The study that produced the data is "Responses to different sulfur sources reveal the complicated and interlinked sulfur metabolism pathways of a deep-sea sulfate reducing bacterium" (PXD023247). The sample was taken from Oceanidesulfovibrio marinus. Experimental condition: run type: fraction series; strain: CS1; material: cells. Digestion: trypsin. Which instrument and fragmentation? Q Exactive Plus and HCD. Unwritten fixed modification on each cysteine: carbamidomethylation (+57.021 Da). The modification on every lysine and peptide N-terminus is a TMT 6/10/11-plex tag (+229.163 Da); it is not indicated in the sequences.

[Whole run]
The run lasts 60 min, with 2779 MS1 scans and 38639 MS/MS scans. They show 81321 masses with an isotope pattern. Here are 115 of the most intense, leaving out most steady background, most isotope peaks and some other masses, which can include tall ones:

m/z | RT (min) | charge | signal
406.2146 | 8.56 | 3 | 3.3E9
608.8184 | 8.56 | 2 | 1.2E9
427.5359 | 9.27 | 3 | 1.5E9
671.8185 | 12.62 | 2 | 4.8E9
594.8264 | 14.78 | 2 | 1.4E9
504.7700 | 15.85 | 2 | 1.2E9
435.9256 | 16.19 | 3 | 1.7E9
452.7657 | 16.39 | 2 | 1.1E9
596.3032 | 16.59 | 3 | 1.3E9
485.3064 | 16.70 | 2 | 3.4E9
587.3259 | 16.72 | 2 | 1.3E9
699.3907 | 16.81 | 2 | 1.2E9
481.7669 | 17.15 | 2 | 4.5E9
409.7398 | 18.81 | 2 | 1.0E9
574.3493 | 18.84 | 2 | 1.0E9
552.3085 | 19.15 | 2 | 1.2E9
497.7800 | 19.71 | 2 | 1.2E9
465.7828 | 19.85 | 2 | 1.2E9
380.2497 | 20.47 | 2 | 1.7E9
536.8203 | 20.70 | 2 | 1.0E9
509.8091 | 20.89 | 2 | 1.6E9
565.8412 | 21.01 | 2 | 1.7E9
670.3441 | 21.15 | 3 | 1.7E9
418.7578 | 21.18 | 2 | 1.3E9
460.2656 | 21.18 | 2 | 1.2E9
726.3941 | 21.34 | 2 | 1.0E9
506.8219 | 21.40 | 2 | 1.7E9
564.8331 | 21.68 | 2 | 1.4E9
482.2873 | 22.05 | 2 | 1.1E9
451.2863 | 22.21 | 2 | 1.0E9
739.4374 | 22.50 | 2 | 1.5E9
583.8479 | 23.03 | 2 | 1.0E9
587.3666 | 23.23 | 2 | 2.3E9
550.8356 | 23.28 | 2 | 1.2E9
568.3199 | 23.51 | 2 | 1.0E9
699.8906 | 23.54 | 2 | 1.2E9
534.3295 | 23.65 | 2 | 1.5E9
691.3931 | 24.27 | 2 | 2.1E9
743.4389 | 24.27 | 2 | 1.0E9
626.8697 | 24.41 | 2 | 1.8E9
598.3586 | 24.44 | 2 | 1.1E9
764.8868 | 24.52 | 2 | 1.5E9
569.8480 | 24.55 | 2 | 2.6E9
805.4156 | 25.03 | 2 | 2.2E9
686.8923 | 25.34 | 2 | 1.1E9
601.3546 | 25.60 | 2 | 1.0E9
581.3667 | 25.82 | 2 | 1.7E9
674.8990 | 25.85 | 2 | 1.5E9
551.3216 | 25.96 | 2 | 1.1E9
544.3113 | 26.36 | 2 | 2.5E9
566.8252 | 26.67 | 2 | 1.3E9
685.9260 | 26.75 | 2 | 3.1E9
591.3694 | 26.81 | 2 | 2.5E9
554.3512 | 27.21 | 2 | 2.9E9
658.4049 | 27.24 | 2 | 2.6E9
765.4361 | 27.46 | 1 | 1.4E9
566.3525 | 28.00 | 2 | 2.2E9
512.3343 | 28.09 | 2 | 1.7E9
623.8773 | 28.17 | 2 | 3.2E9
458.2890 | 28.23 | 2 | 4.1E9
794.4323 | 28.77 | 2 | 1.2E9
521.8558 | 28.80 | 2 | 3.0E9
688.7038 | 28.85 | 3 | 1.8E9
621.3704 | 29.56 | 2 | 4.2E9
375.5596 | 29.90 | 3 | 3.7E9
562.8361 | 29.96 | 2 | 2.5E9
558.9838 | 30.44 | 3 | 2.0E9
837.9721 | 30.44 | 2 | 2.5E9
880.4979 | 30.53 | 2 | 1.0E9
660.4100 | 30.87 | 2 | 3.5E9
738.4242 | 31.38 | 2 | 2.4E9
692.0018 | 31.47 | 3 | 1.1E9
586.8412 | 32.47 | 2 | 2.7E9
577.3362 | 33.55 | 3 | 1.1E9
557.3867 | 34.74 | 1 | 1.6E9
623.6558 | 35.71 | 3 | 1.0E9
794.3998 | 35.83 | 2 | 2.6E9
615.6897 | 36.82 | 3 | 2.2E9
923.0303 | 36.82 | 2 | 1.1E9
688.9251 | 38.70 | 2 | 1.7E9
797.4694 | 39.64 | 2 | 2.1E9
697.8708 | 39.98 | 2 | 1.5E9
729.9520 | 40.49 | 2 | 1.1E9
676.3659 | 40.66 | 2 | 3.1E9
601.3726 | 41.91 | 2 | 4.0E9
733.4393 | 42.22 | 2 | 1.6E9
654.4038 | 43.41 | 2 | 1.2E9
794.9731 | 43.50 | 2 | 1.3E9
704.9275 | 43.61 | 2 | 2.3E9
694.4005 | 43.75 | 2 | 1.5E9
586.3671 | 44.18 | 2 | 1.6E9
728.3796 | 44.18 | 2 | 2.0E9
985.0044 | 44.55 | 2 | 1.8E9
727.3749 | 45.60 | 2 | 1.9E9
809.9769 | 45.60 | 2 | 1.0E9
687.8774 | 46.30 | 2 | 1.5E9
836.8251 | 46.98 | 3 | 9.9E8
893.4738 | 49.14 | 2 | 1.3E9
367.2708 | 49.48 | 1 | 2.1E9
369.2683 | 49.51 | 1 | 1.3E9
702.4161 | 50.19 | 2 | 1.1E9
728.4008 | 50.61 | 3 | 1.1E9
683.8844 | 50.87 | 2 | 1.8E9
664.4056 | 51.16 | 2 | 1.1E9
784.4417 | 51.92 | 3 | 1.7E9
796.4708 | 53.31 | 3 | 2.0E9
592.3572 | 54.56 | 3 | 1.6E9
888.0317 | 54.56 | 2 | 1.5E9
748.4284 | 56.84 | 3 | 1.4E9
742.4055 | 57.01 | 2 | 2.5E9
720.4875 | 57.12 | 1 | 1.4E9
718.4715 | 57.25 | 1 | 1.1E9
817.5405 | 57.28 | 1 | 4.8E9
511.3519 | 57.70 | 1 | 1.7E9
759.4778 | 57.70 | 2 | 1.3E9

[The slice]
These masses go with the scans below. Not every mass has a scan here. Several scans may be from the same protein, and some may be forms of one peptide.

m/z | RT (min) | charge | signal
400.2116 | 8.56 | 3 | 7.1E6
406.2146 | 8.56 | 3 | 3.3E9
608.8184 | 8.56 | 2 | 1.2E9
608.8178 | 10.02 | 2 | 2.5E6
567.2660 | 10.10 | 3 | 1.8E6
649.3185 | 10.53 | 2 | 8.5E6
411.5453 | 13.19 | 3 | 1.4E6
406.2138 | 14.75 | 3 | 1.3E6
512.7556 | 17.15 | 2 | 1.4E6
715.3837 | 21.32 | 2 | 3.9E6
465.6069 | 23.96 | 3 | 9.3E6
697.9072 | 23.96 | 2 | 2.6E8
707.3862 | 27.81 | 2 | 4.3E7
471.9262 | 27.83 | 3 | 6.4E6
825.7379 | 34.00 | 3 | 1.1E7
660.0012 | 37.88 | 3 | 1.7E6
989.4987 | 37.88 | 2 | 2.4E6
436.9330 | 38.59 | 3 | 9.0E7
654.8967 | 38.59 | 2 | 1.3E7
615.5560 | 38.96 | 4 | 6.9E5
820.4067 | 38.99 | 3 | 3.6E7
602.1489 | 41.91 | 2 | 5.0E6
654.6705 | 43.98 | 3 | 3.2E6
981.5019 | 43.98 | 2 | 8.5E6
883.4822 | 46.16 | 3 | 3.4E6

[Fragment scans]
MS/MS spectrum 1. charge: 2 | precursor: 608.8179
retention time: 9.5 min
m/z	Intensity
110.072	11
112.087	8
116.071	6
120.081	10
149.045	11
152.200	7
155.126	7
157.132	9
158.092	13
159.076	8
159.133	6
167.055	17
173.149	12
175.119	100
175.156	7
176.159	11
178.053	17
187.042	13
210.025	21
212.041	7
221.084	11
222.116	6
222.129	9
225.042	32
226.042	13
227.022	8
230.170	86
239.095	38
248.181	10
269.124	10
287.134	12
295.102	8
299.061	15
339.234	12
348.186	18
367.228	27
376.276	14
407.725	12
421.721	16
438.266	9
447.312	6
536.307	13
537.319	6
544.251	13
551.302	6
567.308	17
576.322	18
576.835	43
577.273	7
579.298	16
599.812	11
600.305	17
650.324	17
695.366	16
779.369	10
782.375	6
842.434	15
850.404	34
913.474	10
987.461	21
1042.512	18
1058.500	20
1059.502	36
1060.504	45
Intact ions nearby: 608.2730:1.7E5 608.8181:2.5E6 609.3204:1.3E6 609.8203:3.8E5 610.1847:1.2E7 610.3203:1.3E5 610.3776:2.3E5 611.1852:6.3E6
Labelled peaks: imm(H) at 110.072, imm(R-NH3) at 112.087, imm(F) at 120.081, y1-NH3 at 158.092, y1 at 175.119, intact tag at 230.170, y2-NH3 at 287.134, a1 at 339.234, b4++ at 348.186, b1 at 367.228, b5++ at 421.721, b2 at 438.266, b3 at 567.308, p-H2O++ at 599.812, p-NH3++ at 600.305, y5 at 650.324, b4 at 695.366, y6 at 779.369, b5 at 842.434, y7 at 850.404, b6 at 913.474, b7 at 1042.512
Sequences that fit:
  HAEQFAER [99%]
From: Bacterioferritin (DQK91_16975, A0A6P1ZEG7)

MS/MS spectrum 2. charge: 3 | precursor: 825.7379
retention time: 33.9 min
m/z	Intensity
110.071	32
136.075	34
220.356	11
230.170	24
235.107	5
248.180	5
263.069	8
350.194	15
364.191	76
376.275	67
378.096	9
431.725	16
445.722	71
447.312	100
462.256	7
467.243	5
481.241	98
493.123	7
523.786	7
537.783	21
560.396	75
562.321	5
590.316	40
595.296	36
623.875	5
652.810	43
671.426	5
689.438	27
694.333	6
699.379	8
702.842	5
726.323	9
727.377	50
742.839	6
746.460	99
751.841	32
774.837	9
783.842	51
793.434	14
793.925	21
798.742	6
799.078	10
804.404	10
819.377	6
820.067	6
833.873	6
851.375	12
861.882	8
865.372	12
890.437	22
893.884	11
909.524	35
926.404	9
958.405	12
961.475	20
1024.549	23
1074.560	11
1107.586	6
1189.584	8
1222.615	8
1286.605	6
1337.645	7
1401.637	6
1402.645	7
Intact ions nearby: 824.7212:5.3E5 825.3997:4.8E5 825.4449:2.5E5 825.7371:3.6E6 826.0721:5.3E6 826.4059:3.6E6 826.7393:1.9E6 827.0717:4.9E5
Labelled peaks: imm(H) at 110.071, imm(Y) at 136.075, intact tag at 230.170, internal YA at 235.107, internal DM(ox) at 263.069, b4++ at 364.191, y1 at 376.275, internal DDM(ox) at 378.096, b5++ at 445.722, y2 at 447.312, b2 at 462.256, b6++ at 481.241, internal DDM(ox)D at 493.123, b7++ at 537.783, y3 at 560.396, a3 at 562.321, b3 at 590.316, b8++ at 595.296, b9++ at 652.810, y4-H2O at 671.426, y4 at 689.438, a4 at 699.379, b10++ at 726.323, b4 at 727.377, y5 at 746.460, b11-H2O++ at 774.837, b11++ at 783.842, p-CH4SO+++ at 804.404, b12++ at 865.372, b5 at 890.437, b13++ at 893.884, y6 at 909.524, b14++ at 958.405, b6 at 961.475, y7 at 1024.549, b7 at 1074.560, y8-CH4SO at 1107.586, b8 at 1189.584, y9-CH4SO at 1222.615, y9 at 1286.605, y10-CH4SO at 1337.645, y10 at 1401.637, y10 isotope at 1402.645
Sequences that fit:
  MTQHYALDDM(ox)DYGELAK [99%]
From: Bacterioferritin (DQK91_16975, A0A6P1ZEG7)

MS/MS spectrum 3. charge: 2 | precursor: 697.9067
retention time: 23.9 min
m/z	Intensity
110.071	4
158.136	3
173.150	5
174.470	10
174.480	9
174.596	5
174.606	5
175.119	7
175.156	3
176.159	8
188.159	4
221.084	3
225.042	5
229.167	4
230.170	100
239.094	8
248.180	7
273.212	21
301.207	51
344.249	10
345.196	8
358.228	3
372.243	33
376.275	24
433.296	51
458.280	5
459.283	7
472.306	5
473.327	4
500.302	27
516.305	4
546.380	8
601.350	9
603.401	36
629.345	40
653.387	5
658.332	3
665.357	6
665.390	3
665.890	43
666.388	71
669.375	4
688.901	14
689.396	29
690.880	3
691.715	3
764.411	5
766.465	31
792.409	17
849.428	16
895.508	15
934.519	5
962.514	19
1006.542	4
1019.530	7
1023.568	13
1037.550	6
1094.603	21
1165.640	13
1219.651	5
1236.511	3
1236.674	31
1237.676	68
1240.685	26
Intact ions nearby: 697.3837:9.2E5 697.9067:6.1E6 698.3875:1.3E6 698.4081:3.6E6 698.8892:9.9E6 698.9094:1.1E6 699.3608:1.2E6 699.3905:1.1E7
Labelled peaks: intact tag at 230.170, a1 at 273.212, b1 at 301.207, a2 at 344.249, b2 at 372.243, y1 at 376.275, y2 at 433.296, a3 at 472.306, b3 at 500.302, y3 at 546.380, a4 at 601.350, y4 at 603.401, b4 at 629.345, p-H2O++ at 688.901, p-NH3++ at 689.396, a5 at 764.411, y5 at 766.465, b5 at 792.409, b6 at 849.428, y6 at 895.508, a7 at 934.519, b7 at 962.514, y7-NH3 at 1006.542, b8 at 1019.530, y7 at 1023.568, y8 at 1094.603
Sequences that fit:
  AAQEYGIGK [99%]
From: GAK system XXXCH domain-containing protein (DQK91_12515, A0A6P1ZH89)

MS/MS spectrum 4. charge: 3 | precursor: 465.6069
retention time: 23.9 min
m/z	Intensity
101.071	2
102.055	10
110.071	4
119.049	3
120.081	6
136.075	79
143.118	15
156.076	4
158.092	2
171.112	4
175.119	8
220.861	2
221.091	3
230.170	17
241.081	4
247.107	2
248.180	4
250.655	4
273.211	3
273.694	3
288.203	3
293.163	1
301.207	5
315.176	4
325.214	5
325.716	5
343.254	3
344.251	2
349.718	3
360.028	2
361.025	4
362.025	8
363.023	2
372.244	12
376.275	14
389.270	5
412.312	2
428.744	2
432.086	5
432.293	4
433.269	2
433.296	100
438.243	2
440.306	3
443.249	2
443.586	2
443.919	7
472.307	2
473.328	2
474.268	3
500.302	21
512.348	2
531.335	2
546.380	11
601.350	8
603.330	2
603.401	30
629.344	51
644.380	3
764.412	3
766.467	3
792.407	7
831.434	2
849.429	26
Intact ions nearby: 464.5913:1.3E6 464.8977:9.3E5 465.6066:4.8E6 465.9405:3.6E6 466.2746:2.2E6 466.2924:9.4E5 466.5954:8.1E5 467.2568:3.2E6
Same neutral mass as scan 3, in a different charge state and at about the same time. Recurring here: that scan's b4, b5, b6, y1, y2, y3, y4 and y5.
Labelled peaks: imm(Q) at 101.071, imm(E) at 102.055, imm(Y) at 136.075, internal GI-CO at 143.118, internal GI at 171.112, internal YG at 221.091, intact tag at 230.170, a1 at 273.211, y3++ at 273.694, b1 at 301.207, a2 at 344.251, b2 at 372.244, y1 at 376.275, y2 at 433.296, a3 at 472.307, b3 at 500.302, y3 at 546.380, a4 at 601.350, y4 at 603.401, b4 at 629.344, a5 at 764.412, y5 at 766.467, b5 at 792.407, b6 at 849.429
Sequences that fit:
  AAQEYGIGK [99%]
From: GAK system XXXCH domain-containing protein (DQK91_12515, A0A6P1ZH89)

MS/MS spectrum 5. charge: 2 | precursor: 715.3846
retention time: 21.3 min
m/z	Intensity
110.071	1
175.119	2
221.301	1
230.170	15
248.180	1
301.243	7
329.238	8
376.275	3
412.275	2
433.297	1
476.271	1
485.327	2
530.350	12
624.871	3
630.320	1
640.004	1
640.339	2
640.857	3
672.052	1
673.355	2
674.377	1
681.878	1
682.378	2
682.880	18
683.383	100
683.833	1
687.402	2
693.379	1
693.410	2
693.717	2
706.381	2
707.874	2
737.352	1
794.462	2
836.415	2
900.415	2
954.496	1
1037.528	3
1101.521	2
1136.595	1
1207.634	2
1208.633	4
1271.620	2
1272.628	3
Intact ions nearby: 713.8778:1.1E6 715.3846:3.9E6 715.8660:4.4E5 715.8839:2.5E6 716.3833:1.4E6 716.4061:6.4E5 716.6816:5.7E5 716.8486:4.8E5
Labelled peaks: intact tag at 230.170, a1 at 301.243, b1 at 329.238, y1 at 376.275, b2-CH4SO at 412.275, y2 at 433.297, b2 at 476.271, y3 at 530.350, b4-CH4SO at 673.355, p-CH4SO++ at 683.383, y4 at 693.410, p-H2O++ at 706.381, b4 at 737.352, y5 at 794.462, b5-CH4SO at 836.415, b5 at 900.415, y6 at 954.496, y7-CH4SO at 1037.528, y7 at 1101.521
Sequences that fit:
  VM(ox)CTYPGK [99%]
From: GAK system XXXCH domain-containing protein (DQK91_12515, A0A6P1ZH89)

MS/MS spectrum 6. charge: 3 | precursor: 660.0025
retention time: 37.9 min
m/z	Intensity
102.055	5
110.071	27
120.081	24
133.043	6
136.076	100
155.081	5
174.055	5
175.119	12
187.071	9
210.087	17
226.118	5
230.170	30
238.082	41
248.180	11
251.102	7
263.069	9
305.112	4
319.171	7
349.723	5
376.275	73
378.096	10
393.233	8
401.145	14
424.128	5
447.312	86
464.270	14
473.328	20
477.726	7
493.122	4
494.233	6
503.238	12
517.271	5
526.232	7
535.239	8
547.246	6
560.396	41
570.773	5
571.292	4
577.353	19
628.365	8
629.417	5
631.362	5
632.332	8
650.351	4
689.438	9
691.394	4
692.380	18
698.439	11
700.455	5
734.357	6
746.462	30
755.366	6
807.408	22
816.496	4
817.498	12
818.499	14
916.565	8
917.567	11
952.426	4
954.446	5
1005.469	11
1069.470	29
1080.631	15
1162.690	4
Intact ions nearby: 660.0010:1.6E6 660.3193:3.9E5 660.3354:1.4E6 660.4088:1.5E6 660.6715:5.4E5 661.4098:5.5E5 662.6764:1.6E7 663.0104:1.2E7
Against scan 2, the neutral mass is about 497.21 Da lighter. The peaks in common include that scan's y1, y2, y3, y4 and y5. Shifted by that mass: that scan's b5 to 393.233 (b1 here), b6 to 464.270 (b2 here), b7 to 577.353 (b3 here), b8 to 692.380 (b4 here).
Labelled peaks: imm(E) at 102.055, imm(Y) at 136.076, internal GE at 187.071, intact tag at 230.170, internal DM(ox) at 263.069, y1 at 376.275, internal DDM(ox) at 378.096, b1 at 393.233, y2 at 447.312, b2 at 464.270, internal DDM(ox)D at 493.122, y3 at 560.396, b3 at 577.353, y4 at 689.438, b4 at 692.380, y5 at 746.462, b5 at 807.408, b6 at 954.446, b7-CH4SO at 1005.469, b7 at 1069.470
Sequences that fit:
  YALDDM(ox)DYGELAK [99%]
From: Bacterioferritin (DQK91_16975, A0A6P1ZEG7)

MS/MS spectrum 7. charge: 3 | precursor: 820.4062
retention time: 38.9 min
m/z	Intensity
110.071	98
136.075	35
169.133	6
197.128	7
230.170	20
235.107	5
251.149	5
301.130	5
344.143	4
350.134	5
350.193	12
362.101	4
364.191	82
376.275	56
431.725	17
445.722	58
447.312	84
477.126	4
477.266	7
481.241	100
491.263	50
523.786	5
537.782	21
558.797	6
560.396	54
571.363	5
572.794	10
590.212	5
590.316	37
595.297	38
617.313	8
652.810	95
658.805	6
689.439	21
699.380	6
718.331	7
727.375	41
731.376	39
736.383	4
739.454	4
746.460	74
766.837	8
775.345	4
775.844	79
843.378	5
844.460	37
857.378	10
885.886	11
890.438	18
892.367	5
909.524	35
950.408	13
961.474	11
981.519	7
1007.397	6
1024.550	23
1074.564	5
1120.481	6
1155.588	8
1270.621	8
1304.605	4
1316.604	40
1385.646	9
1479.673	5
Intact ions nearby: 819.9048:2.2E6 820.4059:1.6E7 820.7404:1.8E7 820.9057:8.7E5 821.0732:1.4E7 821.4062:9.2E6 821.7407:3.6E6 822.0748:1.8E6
Compared with scan 2, this peptide measures about 16.00 Da lighter. Shared peaks include scan 2's b9++, y1, y2, y3, y4, y5, y6 and y7. Shifted by that mass, divided by the ion's charge: that scan's b10++ to 718.331, b11++ to 775.844, b12++ to 857.378, b13++ to 885.886, b14++ to 950.408.
Labelled peaks: imm(H) at 110.071, imm(Y) at 136.075, intact tag at 230.170, internal YA at 235.107, internal HY at 301.130, internal LDD at 344.143, internal YGE at 350.134, internal DDM at 362.101, b4++ at 364.191, y1 at 376.275, b5++ at 445.722, y2 at 447.312, internal DDMD at 477.126, b6++ at 481.241, b7++ at 537.782, y3 at 560.396, b3 at 590.316, b8++ at 595.297, b9++ at 652.810, y4 at 689.439, a4 at 699.380, b10++ at 718.331, b4 at 727.375, y5 at 746.460, b11-H2O++ at 766.837, b11++ at 775.844, b12++ at 857.378, b13++ at 885.886, b5 at 890.438, y6 at 909.524, b14++ at 950.408, b6 at 961.474, y7 at 1024.550, b7 at 1074.564, y8 at 1155.588, y9 at 1270.621, b9 at 1304.605, y10 at 1385.646
Sequences that fit:
  MTQHYALDDMDYGELAK [99%]
From: Bacterioferritin (DQK91_16975, A0A6P1ZEG7)

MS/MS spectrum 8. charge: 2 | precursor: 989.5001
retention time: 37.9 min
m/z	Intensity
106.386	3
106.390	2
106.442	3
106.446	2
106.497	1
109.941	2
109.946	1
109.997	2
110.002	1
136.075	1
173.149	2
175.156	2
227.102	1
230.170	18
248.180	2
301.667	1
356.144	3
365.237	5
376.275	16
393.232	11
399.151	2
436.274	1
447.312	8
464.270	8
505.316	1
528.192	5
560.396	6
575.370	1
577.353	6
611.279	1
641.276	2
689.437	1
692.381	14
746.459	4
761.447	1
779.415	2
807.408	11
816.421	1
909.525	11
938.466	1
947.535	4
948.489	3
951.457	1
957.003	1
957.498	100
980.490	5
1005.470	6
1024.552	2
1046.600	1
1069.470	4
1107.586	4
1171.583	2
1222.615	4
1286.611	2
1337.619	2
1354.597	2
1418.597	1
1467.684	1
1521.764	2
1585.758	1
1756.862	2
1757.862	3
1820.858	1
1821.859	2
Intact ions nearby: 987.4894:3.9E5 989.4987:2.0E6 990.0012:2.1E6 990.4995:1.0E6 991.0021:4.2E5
Same neutral mass as scan 6, at another charge and at about the same time. Recurring here: scan 6's b4, b5, b7, y1, y2, y3, y4 and y5.
Labelled peaks: imm(Y) at 136.075, intact tag at 230.170, a1 at 365.237, y1 at 376.275, b1 at 393.232, a2 at 436.274, y2 at 447.312, b2 at 464.270, y3 at 560.396, b3 at 577.353, y4 at 689.437, b4 at 692.381, y5 at 746.459, a5 at 779.415, b5 at 807.408, y6 at 909.525, p-CH4SO++ at 957.498, p-H2O++ at 980.490, b7-CH4SO at 1005.470, y7 at 1024.552, b7 at 1069.470, y8-CH4SO at 1107.586, y8 at 1171.583, y9-CH4SO at 1222.615, y9 at 1286.611, b10-CH4SO at 1354.597, b10 at 1418.597, b11-CH4SO at 1467.684, y12-CH4SO at 1521.764, y12 at 1585.758
Sequences that fit:
  YALDDM(ox)DYGELAK [99%]
From: Bacterioferritin (DQK91_16975, A0A6P1ZEG7)

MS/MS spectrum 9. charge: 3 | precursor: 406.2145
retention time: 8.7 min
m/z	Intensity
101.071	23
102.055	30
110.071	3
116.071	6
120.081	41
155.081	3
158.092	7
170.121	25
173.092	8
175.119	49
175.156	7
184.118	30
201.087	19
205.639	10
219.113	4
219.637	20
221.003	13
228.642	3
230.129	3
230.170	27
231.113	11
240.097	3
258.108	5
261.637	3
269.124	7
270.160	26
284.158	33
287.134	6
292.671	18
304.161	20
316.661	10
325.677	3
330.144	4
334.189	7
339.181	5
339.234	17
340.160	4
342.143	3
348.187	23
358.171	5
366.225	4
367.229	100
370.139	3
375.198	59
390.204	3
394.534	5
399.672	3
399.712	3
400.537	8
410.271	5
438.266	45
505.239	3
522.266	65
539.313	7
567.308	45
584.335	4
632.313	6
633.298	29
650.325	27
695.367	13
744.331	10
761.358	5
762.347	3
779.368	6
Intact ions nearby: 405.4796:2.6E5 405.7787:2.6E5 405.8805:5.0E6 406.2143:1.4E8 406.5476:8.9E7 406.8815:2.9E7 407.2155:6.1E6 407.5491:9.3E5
Same neutral mass as scan 1, in a different charge state. Shared peaks include scan 1's b1, b2, b3, b4, b4++, y1, y5 and y6.
Labelled peaks: imm(Q) at 101.071, imm(E) at 102.055, imm(H) at 110.071, imm(F) at 120.081, y1-NH3 at 158.092, internal AE-CO at 173.092, y1 at 175.119, b1++ at 184.118, internal AE at 201.087, internal FA at 219.113, b2++ at 219.637, intact tag at 230.170, internal EQ-H2O at 240.097, internal EQ at 258.108, y4++ at 261.637, b3++ at 284.158, y2-NH3 at 287.134, y2 at 304.161, y5-H2O++ at 316.661, b4-H2O++ at 339.181, a1 at 339.234, b4++ at 348.187, y3-NH3 at 358.171, b1 at 367.229, y3 at 375.198, p-NH3+++ at 400.537, a2 at 410.271, b2 at 438.266, y4-NH3 at 505.239, y4 at 522.266, a3 at 539.313, b3 at 567.308, y5-H2O at 632.313, y5-NH3 at 633.298, y5 at 650.325, b4 at 695.367, y6-H2O at 761.358, y6-NH3 at 762.347, y6 at 779.368
Sequences that fit:
  HAEQFAER [99%]
From: Bacterioferritin (DQK91_16975, A0A6P1ZEG7)

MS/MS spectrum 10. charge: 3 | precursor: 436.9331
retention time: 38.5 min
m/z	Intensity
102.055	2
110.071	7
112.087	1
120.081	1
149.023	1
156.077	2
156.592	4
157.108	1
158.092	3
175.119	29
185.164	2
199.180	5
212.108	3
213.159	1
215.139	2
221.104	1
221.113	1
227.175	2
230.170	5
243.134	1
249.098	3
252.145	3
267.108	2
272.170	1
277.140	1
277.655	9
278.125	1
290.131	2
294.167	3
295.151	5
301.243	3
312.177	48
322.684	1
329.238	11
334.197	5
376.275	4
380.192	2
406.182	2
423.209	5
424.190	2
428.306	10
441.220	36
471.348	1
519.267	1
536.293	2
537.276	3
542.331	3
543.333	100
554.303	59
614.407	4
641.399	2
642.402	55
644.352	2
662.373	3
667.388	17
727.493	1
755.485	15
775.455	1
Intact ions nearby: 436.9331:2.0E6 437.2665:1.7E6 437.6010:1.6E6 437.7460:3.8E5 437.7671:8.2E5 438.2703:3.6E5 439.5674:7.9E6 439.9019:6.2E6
Labelled peaks: imm(E) at 102.055, imm(H) at 110.071, imm(R-NH3) at 112.087, y2++ at 156.592, y1-H2O at 157.108, y1-NH3 at 158.092, y1 at 175.119, internal VL-CO at 185.164, internal LL-CO at 199.180, y3-H2O++ at 212.108, internal VL at 213.159, internal LE-CO at 215.139, y3++ at 221.113, internal LL at 227.175, intact tag at 230.170, internal LE at 243.134, internal EH-H2O at 249.098, internal EH at 267.108, y4++ at 277.655, y2-H2O at 294.167, y2-NH3 at 295.151, a1 at 301.243, y2 at 312.177, b1 at 329.238, y5++ at 334.197, internal LEH at 380.192, y3-H2O at 423.209, y3-NH3 at 424.190, b2 at 428.306, y3 at 441.220, y4-H2O at 536.293, y4-NH3 at 537.276, b3 at 543.333, y4 at 554.303, a4 at 614.407, b4 at 642.402, y5 at 667.388, a5 at 727.493, b5 at 755.485
Sequences that fit:
  VVDVLLEHR [99%]
From: Phosphate starvation-inducible protein PhoH (DQK91_19915, A0A6P1ZCR4)

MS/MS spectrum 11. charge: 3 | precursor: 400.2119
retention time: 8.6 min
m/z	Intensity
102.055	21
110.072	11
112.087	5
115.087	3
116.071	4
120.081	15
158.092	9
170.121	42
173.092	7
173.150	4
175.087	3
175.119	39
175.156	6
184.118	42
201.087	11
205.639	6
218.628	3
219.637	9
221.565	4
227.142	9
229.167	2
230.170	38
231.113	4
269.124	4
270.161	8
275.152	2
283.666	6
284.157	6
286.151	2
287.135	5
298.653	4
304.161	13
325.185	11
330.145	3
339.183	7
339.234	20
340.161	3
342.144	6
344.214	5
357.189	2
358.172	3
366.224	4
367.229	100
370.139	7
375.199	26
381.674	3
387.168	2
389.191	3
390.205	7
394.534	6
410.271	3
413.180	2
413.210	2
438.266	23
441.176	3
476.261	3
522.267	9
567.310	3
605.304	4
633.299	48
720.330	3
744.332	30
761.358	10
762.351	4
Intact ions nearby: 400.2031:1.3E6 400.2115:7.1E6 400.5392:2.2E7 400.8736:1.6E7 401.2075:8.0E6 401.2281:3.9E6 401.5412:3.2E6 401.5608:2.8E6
Labelled peaks: nothing assigned
Sequences that fit: no reliable match

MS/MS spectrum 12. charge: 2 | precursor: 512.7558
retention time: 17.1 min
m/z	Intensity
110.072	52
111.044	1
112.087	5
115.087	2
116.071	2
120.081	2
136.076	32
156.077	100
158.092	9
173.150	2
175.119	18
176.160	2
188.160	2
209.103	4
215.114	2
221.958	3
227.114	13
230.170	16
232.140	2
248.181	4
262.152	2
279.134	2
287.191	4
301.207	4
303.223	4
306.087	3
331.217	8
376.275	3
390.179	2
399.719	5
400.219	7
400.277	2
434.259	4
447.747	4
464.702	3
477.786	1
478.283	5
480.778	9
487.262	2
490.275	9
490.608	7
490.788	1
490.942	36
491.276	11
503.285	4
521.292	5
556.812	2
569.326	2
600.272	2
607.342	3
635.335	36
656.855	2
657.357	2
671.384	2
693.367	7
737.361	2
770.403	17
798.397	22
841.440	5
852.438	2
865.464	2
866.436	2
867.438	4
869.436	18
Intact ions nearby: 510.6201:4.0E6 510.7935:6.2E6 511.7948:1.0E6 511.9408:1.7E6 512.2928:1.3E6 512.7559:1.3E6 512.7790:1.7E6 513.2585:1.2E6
Labelled peaks: imm(H) at 110.072, imm(F) at 120.081, imm(Y) at 136.076, y1 at 156.077, y2-H2O at 209.103, y2 at 227.114, intact tag at 230.170, b1 at 287.191, y3 at 390.179, b2 at 434.259, b3-H2O at 503.285, b3 at 521.292, a4 at 607.342, b4 at 635.335, a5 at 770.403, b5 at 798.397, a6 at 841.440, b6 at 869.436
Sequences that fit:
  GFSNYAH [98%]
From: Phosphate starvation-inducible protein PhoH (DQK91_19915, A0A6P1ZCR4)

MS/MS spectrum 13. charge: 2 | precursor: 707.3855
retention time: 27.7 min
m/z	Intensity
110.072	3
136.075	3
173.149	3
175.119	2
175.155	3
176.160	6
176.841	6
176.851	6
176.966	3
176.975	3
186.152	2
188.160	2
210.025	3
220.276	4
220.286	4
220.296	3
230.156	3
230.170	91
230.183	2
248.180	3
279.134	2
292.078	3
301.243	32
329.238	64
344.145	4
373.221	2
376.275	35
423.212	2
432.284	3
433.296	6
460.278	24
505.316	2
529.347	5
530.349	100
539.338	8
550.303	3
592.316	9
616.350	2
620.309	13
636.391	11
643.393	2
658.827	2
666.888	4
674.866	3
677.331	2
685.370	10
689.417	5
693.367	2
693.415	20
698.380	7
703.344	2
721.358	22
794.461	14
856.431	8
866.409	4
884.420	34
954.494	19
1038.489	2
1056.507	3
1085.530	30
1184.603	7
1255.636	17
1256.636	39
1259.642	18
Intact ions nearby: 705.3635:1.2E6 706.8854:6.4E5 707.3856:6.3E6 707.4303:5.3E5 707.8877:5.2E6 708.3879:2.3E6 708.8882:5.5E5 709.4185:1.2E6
Against scan 5, this peptide measures about 16.00 Da lighter. Recurring here: that scan's b1, y1, y2, y3, y4, y5 and y6. Shifted by that mass: scan 5's b2 to 460.278, b4 to 721.358, b5 to 884.420, y7 to 1085.530.
Labelled peaks: imm(Y) at 136.075, intact tag at 230.170, internal MC at 292.078, a1 at 301.243, b1 at 329.238, y1 at 376.275, a2 at 432.284, y2 at 433.296, b2 at 460.278, y3 at 530.349, a3 at 592.316, b3 at 620.309, y4 at 693.415, p-H2O++ at 698.380, b4-H2O at 703.344, b4 at 721.358, y5 at 794.461, b5-H2O at 866.409, b5 at 884.420, y6 at 954.494, b7 at 1038.489, y7 at 1085.530
Sequences that fit:
  VMCTYPGK [99%]
From: GAK system XXXCH domain-containing protein (DQK91_12515, A0A6P1ZH89)

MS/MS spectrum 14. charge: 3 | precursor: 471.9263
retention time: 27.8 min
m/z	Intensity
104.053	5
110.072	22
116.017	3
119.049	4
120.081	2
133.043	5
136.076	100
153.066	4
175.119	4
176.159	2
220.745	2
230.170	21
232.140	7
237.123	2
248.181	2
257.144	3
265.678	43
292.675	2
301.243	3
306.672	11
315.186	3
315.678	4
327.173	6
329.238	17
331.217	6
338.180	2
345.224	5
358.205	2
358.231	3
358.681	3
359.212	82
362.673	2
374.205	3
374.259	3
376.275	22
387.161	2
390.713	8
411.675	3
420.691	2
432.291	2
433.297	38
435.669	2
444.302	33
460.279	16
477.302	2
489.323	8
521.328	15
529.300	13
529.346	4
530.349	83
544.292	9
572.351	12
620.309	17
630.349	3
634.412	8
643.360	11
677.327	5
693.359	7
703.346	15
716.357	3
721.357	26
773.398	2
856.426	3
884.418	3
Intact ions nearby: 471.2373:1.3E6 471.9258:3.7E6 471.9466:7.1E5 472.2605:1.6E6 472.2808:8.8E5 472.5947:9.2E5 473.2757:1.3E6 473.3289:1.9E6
The same neutral mass as scan 13, at another charge and at about the same time. Recurring here: that scan's b1, b2, b3, b4, b5, y1, y2 and y3.
Labelled peaks: imm(M) at 104.053, imm(C(cam)) at 133.043, imm(Y) at 136.076, intact tag at 230.170, y3++ at 265.678, a1 at 301.243, b1 at 329.238, y1 at 376.275, y2 at 433.297, b2 at 460.279, y3 at 530.349, b3 at 620.309, a4 at 693.359, b4-H2O at 703.346, b4 at 721.357, a5 at 856.426, b5 at 884.418
Sequences that fit:
  VMCTYPGK [99%]
From: GAK system XXXCH domain-containing protein (DQK91_12515, A0A6P1ZH89)

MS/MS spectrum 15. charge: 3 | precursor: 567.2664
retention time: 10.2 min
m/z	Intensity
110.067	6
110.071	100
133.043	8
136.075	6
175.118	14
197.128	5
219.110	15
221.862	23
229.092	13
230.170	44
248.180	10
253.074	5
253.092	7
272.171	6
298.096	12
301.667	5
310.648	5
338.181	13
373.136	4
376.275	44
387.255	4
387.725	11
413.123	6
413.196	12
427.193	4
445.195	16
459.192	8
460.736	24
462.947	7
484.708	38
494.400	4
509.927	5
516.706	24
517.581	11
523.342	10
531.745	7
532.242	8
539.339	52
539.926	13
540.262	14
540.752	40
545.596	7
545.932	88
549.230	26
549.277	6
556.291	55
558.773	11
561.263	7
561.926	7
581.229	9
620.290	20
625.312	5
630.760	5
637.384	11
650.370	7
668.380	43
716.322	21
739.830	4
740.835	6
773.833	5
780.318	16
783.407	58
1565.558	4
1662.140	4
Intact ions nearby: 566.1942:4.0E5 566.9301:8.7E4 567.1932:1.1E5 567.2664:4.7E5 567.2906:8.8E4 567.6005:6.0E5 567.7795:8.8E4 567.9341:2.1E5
Labelled peaks: imm(H) at 110.071, imm(C(cam)) at 133.043, imm(Y) at 136.075, intact tag at 230.170, internal HD at 253.092, internal CH at 298.096, y1 at 376.275, internal DCH at 413.123, b5++ at 459.192, y5++ at 460.736, b6++ at 516.706, y6-H2O++ at 531.745, y6-NH3++ at 532.242, y2 at 539.339, y6++ at 540.752, p-CH4SO+++ at 545.932, b3-CH4SO at 556.291, p-H2O+++ at 561.263, b7++ at 581.229, b3 at 620.290, y3-H2O at 650.370, y3 at 668.380, b4-CH4SO at 716.322, b4 at 780.318, y4 at 783.407
Sequences that fit:
  M(ox)QDCHDEYK [99%]
From: GAK system XXXCH domain-containing protein (DQK91_12515, A0A6P1ZH89)

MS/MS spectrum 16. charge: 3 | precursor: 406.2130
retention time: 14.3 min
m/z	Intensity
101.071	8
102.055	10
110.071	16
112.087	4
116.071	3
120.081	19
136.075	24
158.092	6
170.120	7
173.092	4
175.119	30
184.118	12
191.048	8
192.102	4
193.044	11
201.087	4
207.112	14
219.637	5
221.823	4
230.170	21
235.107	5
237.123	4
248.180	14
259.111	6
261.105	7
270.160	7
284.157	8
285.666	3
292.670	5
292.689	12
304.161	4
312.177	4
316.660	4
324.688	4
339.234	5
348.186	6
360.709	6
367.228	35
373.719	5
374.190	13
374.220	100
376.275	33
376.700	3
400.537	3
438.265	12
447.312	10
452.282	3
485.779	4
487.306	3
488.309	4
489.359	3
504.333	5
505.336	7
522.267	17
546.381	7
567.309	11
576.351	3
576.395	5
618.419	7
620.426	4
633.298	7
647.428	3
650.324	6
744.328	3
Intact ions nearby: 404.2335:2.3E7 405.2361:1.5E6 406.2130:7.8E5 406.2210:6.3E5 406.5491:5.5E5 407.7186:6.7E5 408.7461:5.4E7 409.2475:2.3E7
The same neutral mass as scan 1, in a different charge state, but 5 min later. Recurring here: that scan's b1, b2, b3, b4++, y1 and y5.
Labelled peaks: imm(Q) at 101.071, imm(E) at 102.055, imm(H) at 110.071, imm(R-NH3) at 112.087, imm(F) at 120.081, y1-NH3 at 158.092, y1 at 175.119, b1++ at 184.118, b2++ at 219.637, intact tag at 230.170, b3++ at 284.157, y2 at 304.161, y5-H2O++ at 316.660, a1 at 339.234, b4++ at 348.186, b1 at 367.228, p-NH3+++ at 400.537, b2 at 438.265, y4 at 522.267, b3 at 567.309, y5-NH3 at 633.298, y5 at 650.324
Sequences that fit:
  HAEQFAER [98%]
From: Bacterioferritin (DQK91_16975, A0A6P1ZEG7)

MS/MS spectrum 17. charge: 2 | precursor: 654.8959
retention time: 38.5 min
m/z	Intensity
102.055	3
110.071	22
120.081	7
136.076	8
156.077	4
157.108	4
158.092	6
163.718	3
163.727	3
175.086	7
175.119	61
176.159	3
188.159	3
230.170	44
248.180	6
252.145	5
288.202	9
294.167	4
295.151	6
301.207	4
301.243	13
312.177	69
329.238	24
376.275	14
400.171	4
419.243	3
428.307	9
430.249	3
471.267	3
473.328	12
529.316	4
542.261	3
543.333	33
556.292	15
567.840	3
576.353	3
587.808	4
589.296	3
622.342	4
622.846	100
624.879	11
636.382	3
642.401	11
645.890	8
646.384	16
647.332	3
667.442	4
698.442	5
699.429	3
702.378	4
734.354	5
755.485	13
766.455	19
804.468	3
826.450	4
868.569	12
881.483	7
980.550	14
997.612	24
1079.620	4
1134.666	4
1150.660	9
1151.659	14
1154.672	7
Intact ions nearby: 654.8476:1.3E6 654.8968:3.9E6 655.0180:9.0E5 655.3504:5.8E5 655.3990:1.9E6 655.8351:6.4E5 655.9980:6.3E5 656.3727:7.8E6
The same neutral mass as scan 10, in a different charge state and at about the same time. The peaks in common include that scan's b1, b2, b3, b4, b5, y1 and y2.
Labelled peaks: imm(E) at 102.055, imm(H) at 110.071, y1-H2O at 157.108, y1-NH3 at 158.092, y1 at 175.119, intact tag at 230.170, y2-H2O at 294.167, y2-NH3 at 295.151, a1 at 301.243, y2 at 312.177, b1 at 329.238, b2 at 428.307, b3 at 543.333, b8++ at 567.840, b4 at 642.401, p-H2O++ at 645.890, p-NH3++ at 646.384, b5 at 755.485, y6 at 766.455, b6 at 868.569, y7 at 881.483, y8 at 980.550, b7 at 997.612, b8 at 1134.666
Sequences that fit:
  VVDVLLEHR [99%]
From: Phosphate starvation-inducible protein PhoH (DQK91_19915, A0A6P1ZCR4)

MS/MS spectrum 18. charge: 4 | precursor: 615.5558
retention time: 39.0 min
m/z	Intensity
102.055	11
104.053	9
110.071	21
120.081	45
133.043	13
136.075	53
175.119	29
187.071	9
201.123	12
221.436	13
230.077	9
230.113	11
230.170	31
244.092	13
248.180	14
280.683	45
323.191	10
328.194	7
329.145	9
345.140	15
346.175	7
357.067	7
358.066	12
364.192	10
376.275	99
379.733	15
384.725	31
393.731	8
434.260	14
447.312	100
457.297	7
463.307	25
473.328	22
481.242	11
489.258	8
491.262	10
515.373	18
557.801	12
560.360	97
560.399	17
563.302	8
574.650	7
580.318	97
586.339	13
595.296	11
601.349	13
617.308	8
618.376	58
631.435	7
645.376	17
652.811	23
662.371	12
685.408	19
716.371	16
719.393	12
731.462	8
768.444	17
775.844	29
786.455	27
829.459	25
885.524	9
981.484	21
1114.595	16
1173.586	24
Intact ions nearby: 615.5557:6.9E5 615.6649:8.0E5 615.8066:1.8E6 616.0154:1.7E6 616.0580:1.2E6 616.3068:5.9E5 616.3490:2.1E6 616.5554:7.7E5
Same neutral mass as scan 7, in a different charge state and at about the same time. Recurring here: scan 7's b4++, b6++, b8++, b9++, b11++, y1, y2 and y3.
Labelled peaks: imm(E) at 102.055, imm(M) at 104.053, imm(H) at 110.071, imm(Y) at 136.075, intact tag at 230.170, b4++ at 364.192, y1 at 376.275, a2 at 434.260, y2 at 447.312, b6++ at 481.242, y3 at 560.399, b8++ at 595.296, b9++ at 652.811, b11++ at 775.844
Sequences that fit:
  MTQHYALDDMDYGELAK [99%]
From: Bacterioferritin (DQK91_16975, A0A6P1ZEG7)

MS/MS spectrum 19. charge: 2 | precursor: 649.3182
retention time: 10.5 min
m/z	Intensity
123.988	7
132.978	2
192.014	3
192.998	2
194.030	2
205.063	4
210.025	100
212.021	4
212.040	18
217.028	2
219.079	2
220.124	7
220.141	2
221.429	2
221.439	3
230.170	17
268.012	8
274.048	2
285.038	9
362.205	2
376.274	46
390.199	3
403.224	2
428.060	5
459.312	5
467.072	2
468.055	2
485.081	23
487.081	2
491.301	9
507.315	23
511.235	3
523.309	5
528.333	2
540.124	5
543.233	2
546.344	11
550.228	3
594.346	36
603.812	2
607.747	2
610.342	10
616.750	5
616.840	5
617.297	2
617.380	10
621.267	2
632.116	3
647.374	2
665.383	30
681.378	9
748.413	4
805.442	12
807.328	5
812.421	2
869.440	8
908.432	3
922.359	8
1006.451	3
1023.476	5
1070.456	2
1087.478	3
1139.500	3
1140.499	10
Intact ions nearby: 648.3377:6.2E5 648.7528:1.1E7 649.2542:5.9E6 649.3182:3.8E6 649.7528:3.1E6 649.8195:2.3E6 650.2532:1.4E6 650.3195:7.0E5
Labelled peaks: intact tag at 230.170, a1 at 362.205, y1 at 376.274, b1 at 390.199, y2 at 491.301, b2 at 550.228, b3 at 621.267, b5 at 807.328, y6 at 908.432, b6 at 922.359
Sequences that fit:
  CCAADDK [95%]
From: Albumin (ALB, P02769, Bos taurus), a common contaminant

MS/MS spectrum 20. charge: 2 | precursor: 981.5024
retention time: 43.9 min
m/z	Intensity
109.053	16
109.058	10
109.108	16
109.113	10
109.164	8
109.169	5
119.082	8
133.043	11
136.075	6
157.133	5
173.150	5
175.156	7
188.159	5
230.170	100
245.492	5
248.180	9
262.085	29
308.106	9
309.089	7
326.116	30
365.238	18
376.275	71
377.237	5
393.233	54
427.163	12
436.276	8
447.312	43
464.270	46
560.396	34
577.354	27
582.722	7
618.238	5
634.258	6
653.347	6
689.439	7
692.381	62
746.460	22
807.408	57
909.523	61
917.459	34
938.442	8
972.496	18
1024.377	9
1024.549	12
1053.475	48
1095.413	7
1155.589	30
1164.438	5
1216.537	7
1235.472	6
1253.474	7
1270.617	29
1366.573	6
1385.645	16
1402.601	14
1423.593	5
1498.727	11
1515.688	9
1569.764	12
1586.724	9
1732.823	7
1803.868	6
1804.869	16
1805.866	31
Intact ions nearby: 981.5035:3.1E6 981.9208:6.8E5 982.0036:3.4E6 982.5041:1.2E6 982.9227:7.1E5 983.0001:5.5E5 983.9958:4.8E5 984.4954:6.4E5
Relative to scan 8, this peptide measures about 16.00 Da lighter. Shared peaks include scan 8's b5, y1, y2, y3, y4, y5, y6 and y7. Shifted by that mass: that scan's b7 to 1053.475, b10 to 1402.601, y8 to 1155.589, y9 to 1270.617, y12 to 1569.764.
Labelled peaks: imm(Y) at 136.075, intact tag at 230.170, a1 at 365.238, y1 at 376.275, b1 at 393.233, a2 at 436.276, y2 at 447.312, b2 at 464.270, y3 at 560.396, b3 at 577.354, y4 at 689.439, b4 at 692.381, y5 at 746.460, b5 at 807.408, y6 at 909.523, b6 at 938.442, p-H2O++ at 972.496, y7 at 1024.549, b7 at 1053.475, y8 at 1155.589, b8 at 1216.537, y9 at 1270.617, y10 at 1385.645, b10 at 1402.601, y11 at 1498.727, b11 at 1515.688, y12 at 1569.764, b12 at 1586.724
Sequences that fit:
  YALDDMDYGELAK [99%]
From: Bacterioferritin (DQK91_16975, A0A6P1ZEG7)

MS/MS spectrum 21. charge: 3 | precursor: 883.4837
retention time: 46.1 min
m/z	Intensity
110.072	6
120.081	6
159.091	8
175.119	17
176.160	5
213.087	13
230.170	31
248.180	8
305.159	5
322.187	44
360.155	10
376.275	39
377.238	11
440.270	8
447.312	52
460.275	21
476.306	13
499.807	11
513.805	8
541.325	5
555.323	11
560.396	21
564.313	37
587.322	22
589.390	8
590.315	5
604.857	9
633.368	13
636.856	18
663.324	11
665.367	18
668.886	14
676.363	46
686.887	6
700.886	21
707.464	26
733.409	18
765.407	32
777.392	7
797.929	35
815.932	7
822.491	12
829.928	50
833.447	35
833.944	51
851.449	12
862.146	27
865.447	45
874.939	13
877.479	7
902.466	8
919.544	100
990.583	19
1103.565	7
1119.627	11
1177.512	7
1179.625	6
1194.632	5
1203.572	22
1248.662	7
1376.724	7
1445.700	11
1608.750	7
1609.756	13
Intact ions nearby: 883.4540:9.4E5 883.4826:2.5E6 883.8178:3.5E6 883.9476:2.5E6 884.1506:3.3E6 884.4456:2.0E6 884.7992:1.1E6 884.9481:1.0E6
Labelled peaks: imm(F) at 120.081, internal PD at 213.087, intact tag at 230.170, internal PDF at 360.155, y1 at 376.275, b3++ at 440.270, y2 at 447.312, y6++ at 460.275, b4++ at 513.805, y3 at 560.396, b5++ at 587.322, b6++ at 636.856, b7++ at 665.367, b8++ at 700.886, y4 at 707.464, b9++ at 765.407, y5 at 822.491, b10++ at 829.928, p-CH4SO+++ at 862.146, b11++ at 865.447, p-H2O+++ at 877.479, y6 at 919.544, y7 at 990.583, y8 at 1119.627, y9 at 1248.662, y11 at 1376.724
Sequences that fit:
  KYEFM(ox)VGAEEAPDFLAK [99%]
From: GAK system XXXCH domain-containing protein (DQK91_12515, A0A6P1ZH89)

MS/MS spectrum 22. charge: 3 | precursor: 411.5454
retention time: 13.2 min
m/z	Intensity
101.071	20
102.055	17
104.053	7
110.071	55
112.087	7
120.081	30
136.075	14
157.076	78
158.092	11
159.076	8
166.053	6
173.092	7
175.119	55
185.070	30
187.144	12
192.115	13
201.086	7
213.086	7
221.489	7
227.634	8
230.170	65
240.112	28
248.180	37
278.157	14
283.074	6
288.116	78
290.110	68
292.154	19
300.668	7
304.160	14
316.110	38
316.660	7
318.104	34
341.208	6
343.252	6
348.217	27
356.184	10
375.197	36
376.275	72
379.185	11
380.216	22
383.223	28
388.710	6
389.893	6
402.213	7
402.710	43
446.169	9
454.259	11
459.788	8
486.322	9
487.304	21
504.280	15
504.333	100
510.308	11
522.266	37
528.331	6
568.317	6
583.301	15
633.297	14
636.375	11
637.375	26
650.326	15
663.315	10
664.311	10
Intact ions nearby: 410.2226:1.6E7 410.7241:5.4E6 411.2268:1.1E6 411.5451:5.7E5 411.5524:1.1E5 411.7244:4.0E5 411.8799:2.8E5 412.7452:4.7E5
Relative to scan 9, the neutral mass is about 15.99 Da heavier. The peaks in common include that scan's y1, y2, y3, y4 and y5. Moved by the same mass, divided by the ion's charge: that scan's b1 to 383.223, b1++ to 192.115, b2 to 454.259, b2++ to 227.634, b3 to 583.301.
Labelled peaks: imm(Q) at 101.071, imm(E) at 102.055, imm(H) at 110.071, imm(R-NH3) at 112.087, imm(F) at 120.081, y1-NH3 at 158.092, y1 at 175.119, b1++ at 192.115, b2++ at 227.634, intact tag at 230.170, b3++ at 292.154, y2 at 304.160, y5-H2O++ at 316.660, b4++ at 356.184, y3 at 375.197, b1 at 383.223, b2 at 454.259, y4 at 522.266, b3 at 583.301, y5-NH3 at 633.297, y5 at 650.326
Sequences that fit:
  H(ox)AEQFAER [90%]
From: Bacterioferritin (DQK91_16975, A0A6P1ZEG7)

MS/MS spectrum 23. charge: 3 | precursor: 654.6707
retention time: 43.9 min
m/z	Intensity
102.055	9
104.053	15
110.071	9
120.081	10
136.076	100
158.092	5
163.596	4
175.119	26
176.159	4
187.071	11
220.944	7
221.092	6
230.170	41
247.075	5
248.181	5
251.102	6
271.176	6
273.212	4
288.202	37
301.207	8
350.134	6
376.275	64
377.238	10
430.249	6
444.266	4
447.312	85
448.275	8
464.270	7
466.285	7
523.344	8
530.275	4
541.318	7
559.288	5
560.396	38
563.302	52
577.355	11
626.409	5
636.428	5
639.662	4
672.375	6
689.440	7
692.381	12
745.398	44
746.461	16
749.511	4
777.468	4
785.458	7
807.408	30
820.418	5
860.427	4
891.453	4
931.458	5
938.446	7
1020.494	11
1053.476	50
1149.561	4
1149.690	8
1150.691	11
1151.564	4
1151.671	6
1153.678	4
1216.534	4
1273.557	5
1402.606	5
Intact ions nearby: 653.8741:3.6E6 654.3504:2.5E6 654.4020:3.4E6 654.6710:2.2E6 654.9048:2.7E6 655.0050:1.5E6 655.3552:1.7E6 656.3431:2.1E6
The same neutral mass as scan 20, at another charge and at about the same time. Recurring here: scan 20's b7, b8, b10, y1, y2, y3, y4 and y5.
Labelled peaks: imm(E) at 102.055, imm(M) at 104.053, imm(Y) at 136.076, internal GE at 187.071, internal YG at 221.092, intact tag at 230.170, internal DM at 247.075, internal YGE at 350.134, y1 at 376.275, y2 at 447.312, b2 at 464.270, y3 at 560.396, b3 at 577.355, y4 at 689.440, b4 at 692.381, y5 at 746.461, b5 at 807.408, b6 at 938.446, b7 at 1053.476, b8 at 1216.534, b9 at 1273.557, b10 at 1402.606
Sequences that fit:
  YALDDMDYGELAK [99%]
From: Bacterioferritin (DQK91_16975, A0A6P1ZEG7)

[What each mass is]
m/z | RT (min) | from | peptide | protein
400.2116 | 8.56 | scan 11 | unknown | -
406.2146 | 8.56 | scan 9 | HAEQFAER | Bacterioferritin (A0A6P1ZEG7)
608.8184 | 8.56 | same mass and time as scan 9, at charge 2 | HAEQFAER | Bacterioferritin (A0A6P1ZEG7)
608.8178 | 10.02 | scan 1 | HAEQFAER | Bacterioferritin (A0A6P1ZEG7)
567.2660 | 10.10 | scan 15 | M(ox)QDCHDEYK | GAK system XXXCH domain-containing protein (A0A6P1ZH89)
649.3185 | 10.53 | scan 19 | CCAADDK | ALB of Bos taurus, a contaminant
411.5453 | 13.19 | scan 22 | H(ox)AEQFAER | Bacterioferritin (A0A6P1ZEG7)
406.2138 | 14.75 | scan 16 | HAEQFAER | Bacterioferritin (A0A6P1ZEG7)
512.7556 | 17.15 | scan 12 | GFSNYAH | Phosphate starvation-inducible protein PhoH (A0A6P1ZCR4)
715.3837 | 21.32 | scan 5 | VM(ox)CTYPGK | GAK system XXXCH domain-containing protein (A0A6P1ZH89)
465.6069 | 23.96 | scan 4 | AAQEYGIGK | GAK system XXXCH domain-containing protein (A0A6P1ZH89)
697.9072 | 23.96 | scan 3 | AAQEYGIGK | GAK system XXXCH domain-containing protein (A0A6P1ZH89)
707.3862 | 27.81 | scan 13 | VMCTYPGK | GAK system XXXCH domain-containing protein (A0A6P1ZH89)
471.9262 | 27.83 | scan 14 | VMCTYPGK | GAK system XXXCH domain-containing protein (A0A6P1ZH89)
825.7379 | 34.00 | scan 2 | MTQHYALDDM(ox)DYGELAK | Bacterioferritin (A0A6P1ZEG7)
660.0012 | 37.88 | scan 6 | YALDDM(ox)DYGELAK | Bacterioferritin (A0A6P1ZEG7)
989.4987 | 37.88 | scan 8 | YALDDM(ox)DYGELAK | Bacterioferritin (A0A6P1ZEG7)
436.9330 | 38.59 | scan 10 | VVDVLLEHR | Phosphate starvation-inducible protein PhoH (A0A6P1ZCR4)
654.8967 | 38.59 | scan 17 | VVDVLLEHR | Phosphate starvation-inducible protein PhoH (A0A6P1ZCR4)
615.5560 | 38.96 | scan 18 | MTQHYALDDMDYGELAK | Bacterioferritin (A0A6P1ZEG7)
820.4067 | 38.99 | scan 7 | MTQHYALDDMDYGELAK | Bacterioferritin (A0A6P1ZEG7)
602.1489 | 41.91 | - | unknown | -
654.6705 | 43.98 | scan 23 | YALDDMDYGELAK | Bacterioferritin (A0A6P1ZEG7)
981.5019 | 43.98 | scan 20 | YALDDMDYGELAK | Bacterioferritin (A0A6P1ZEG7)
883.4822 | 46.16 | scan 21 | KYEFM(ox)VGAEEAPDFLAK | GAK system XXXCH domain-containing protein (A0A6P1ZH89)

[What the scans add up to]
- Scans 1, 2, 6, 7, 8, 9, 16, 18, 20, 22 and 23: 3 peptides of Bacterioferritin (DQK91_16975, A0A6P1ZEG7). These scans cover residues 29-45 and 57-64 of its 176 residues.
- Scans 3, 4, 5, 13, 14, 15 and 21: 4 peptides of GAK system XXXCH domain-containing protein (DQK91_12515, A0A6P1ZH89). These scans cover residues 8-24, 84-92, 136-143 and 181-189 of its 189 residues.
- Scans 10, 12 and 17: 2 peptides of Phosphate starvation-inducible protein PhoH (DQK91_19915, A0A6P1ZCR4). These scans cover residues 57-65 and 369-375 of its 396 residues.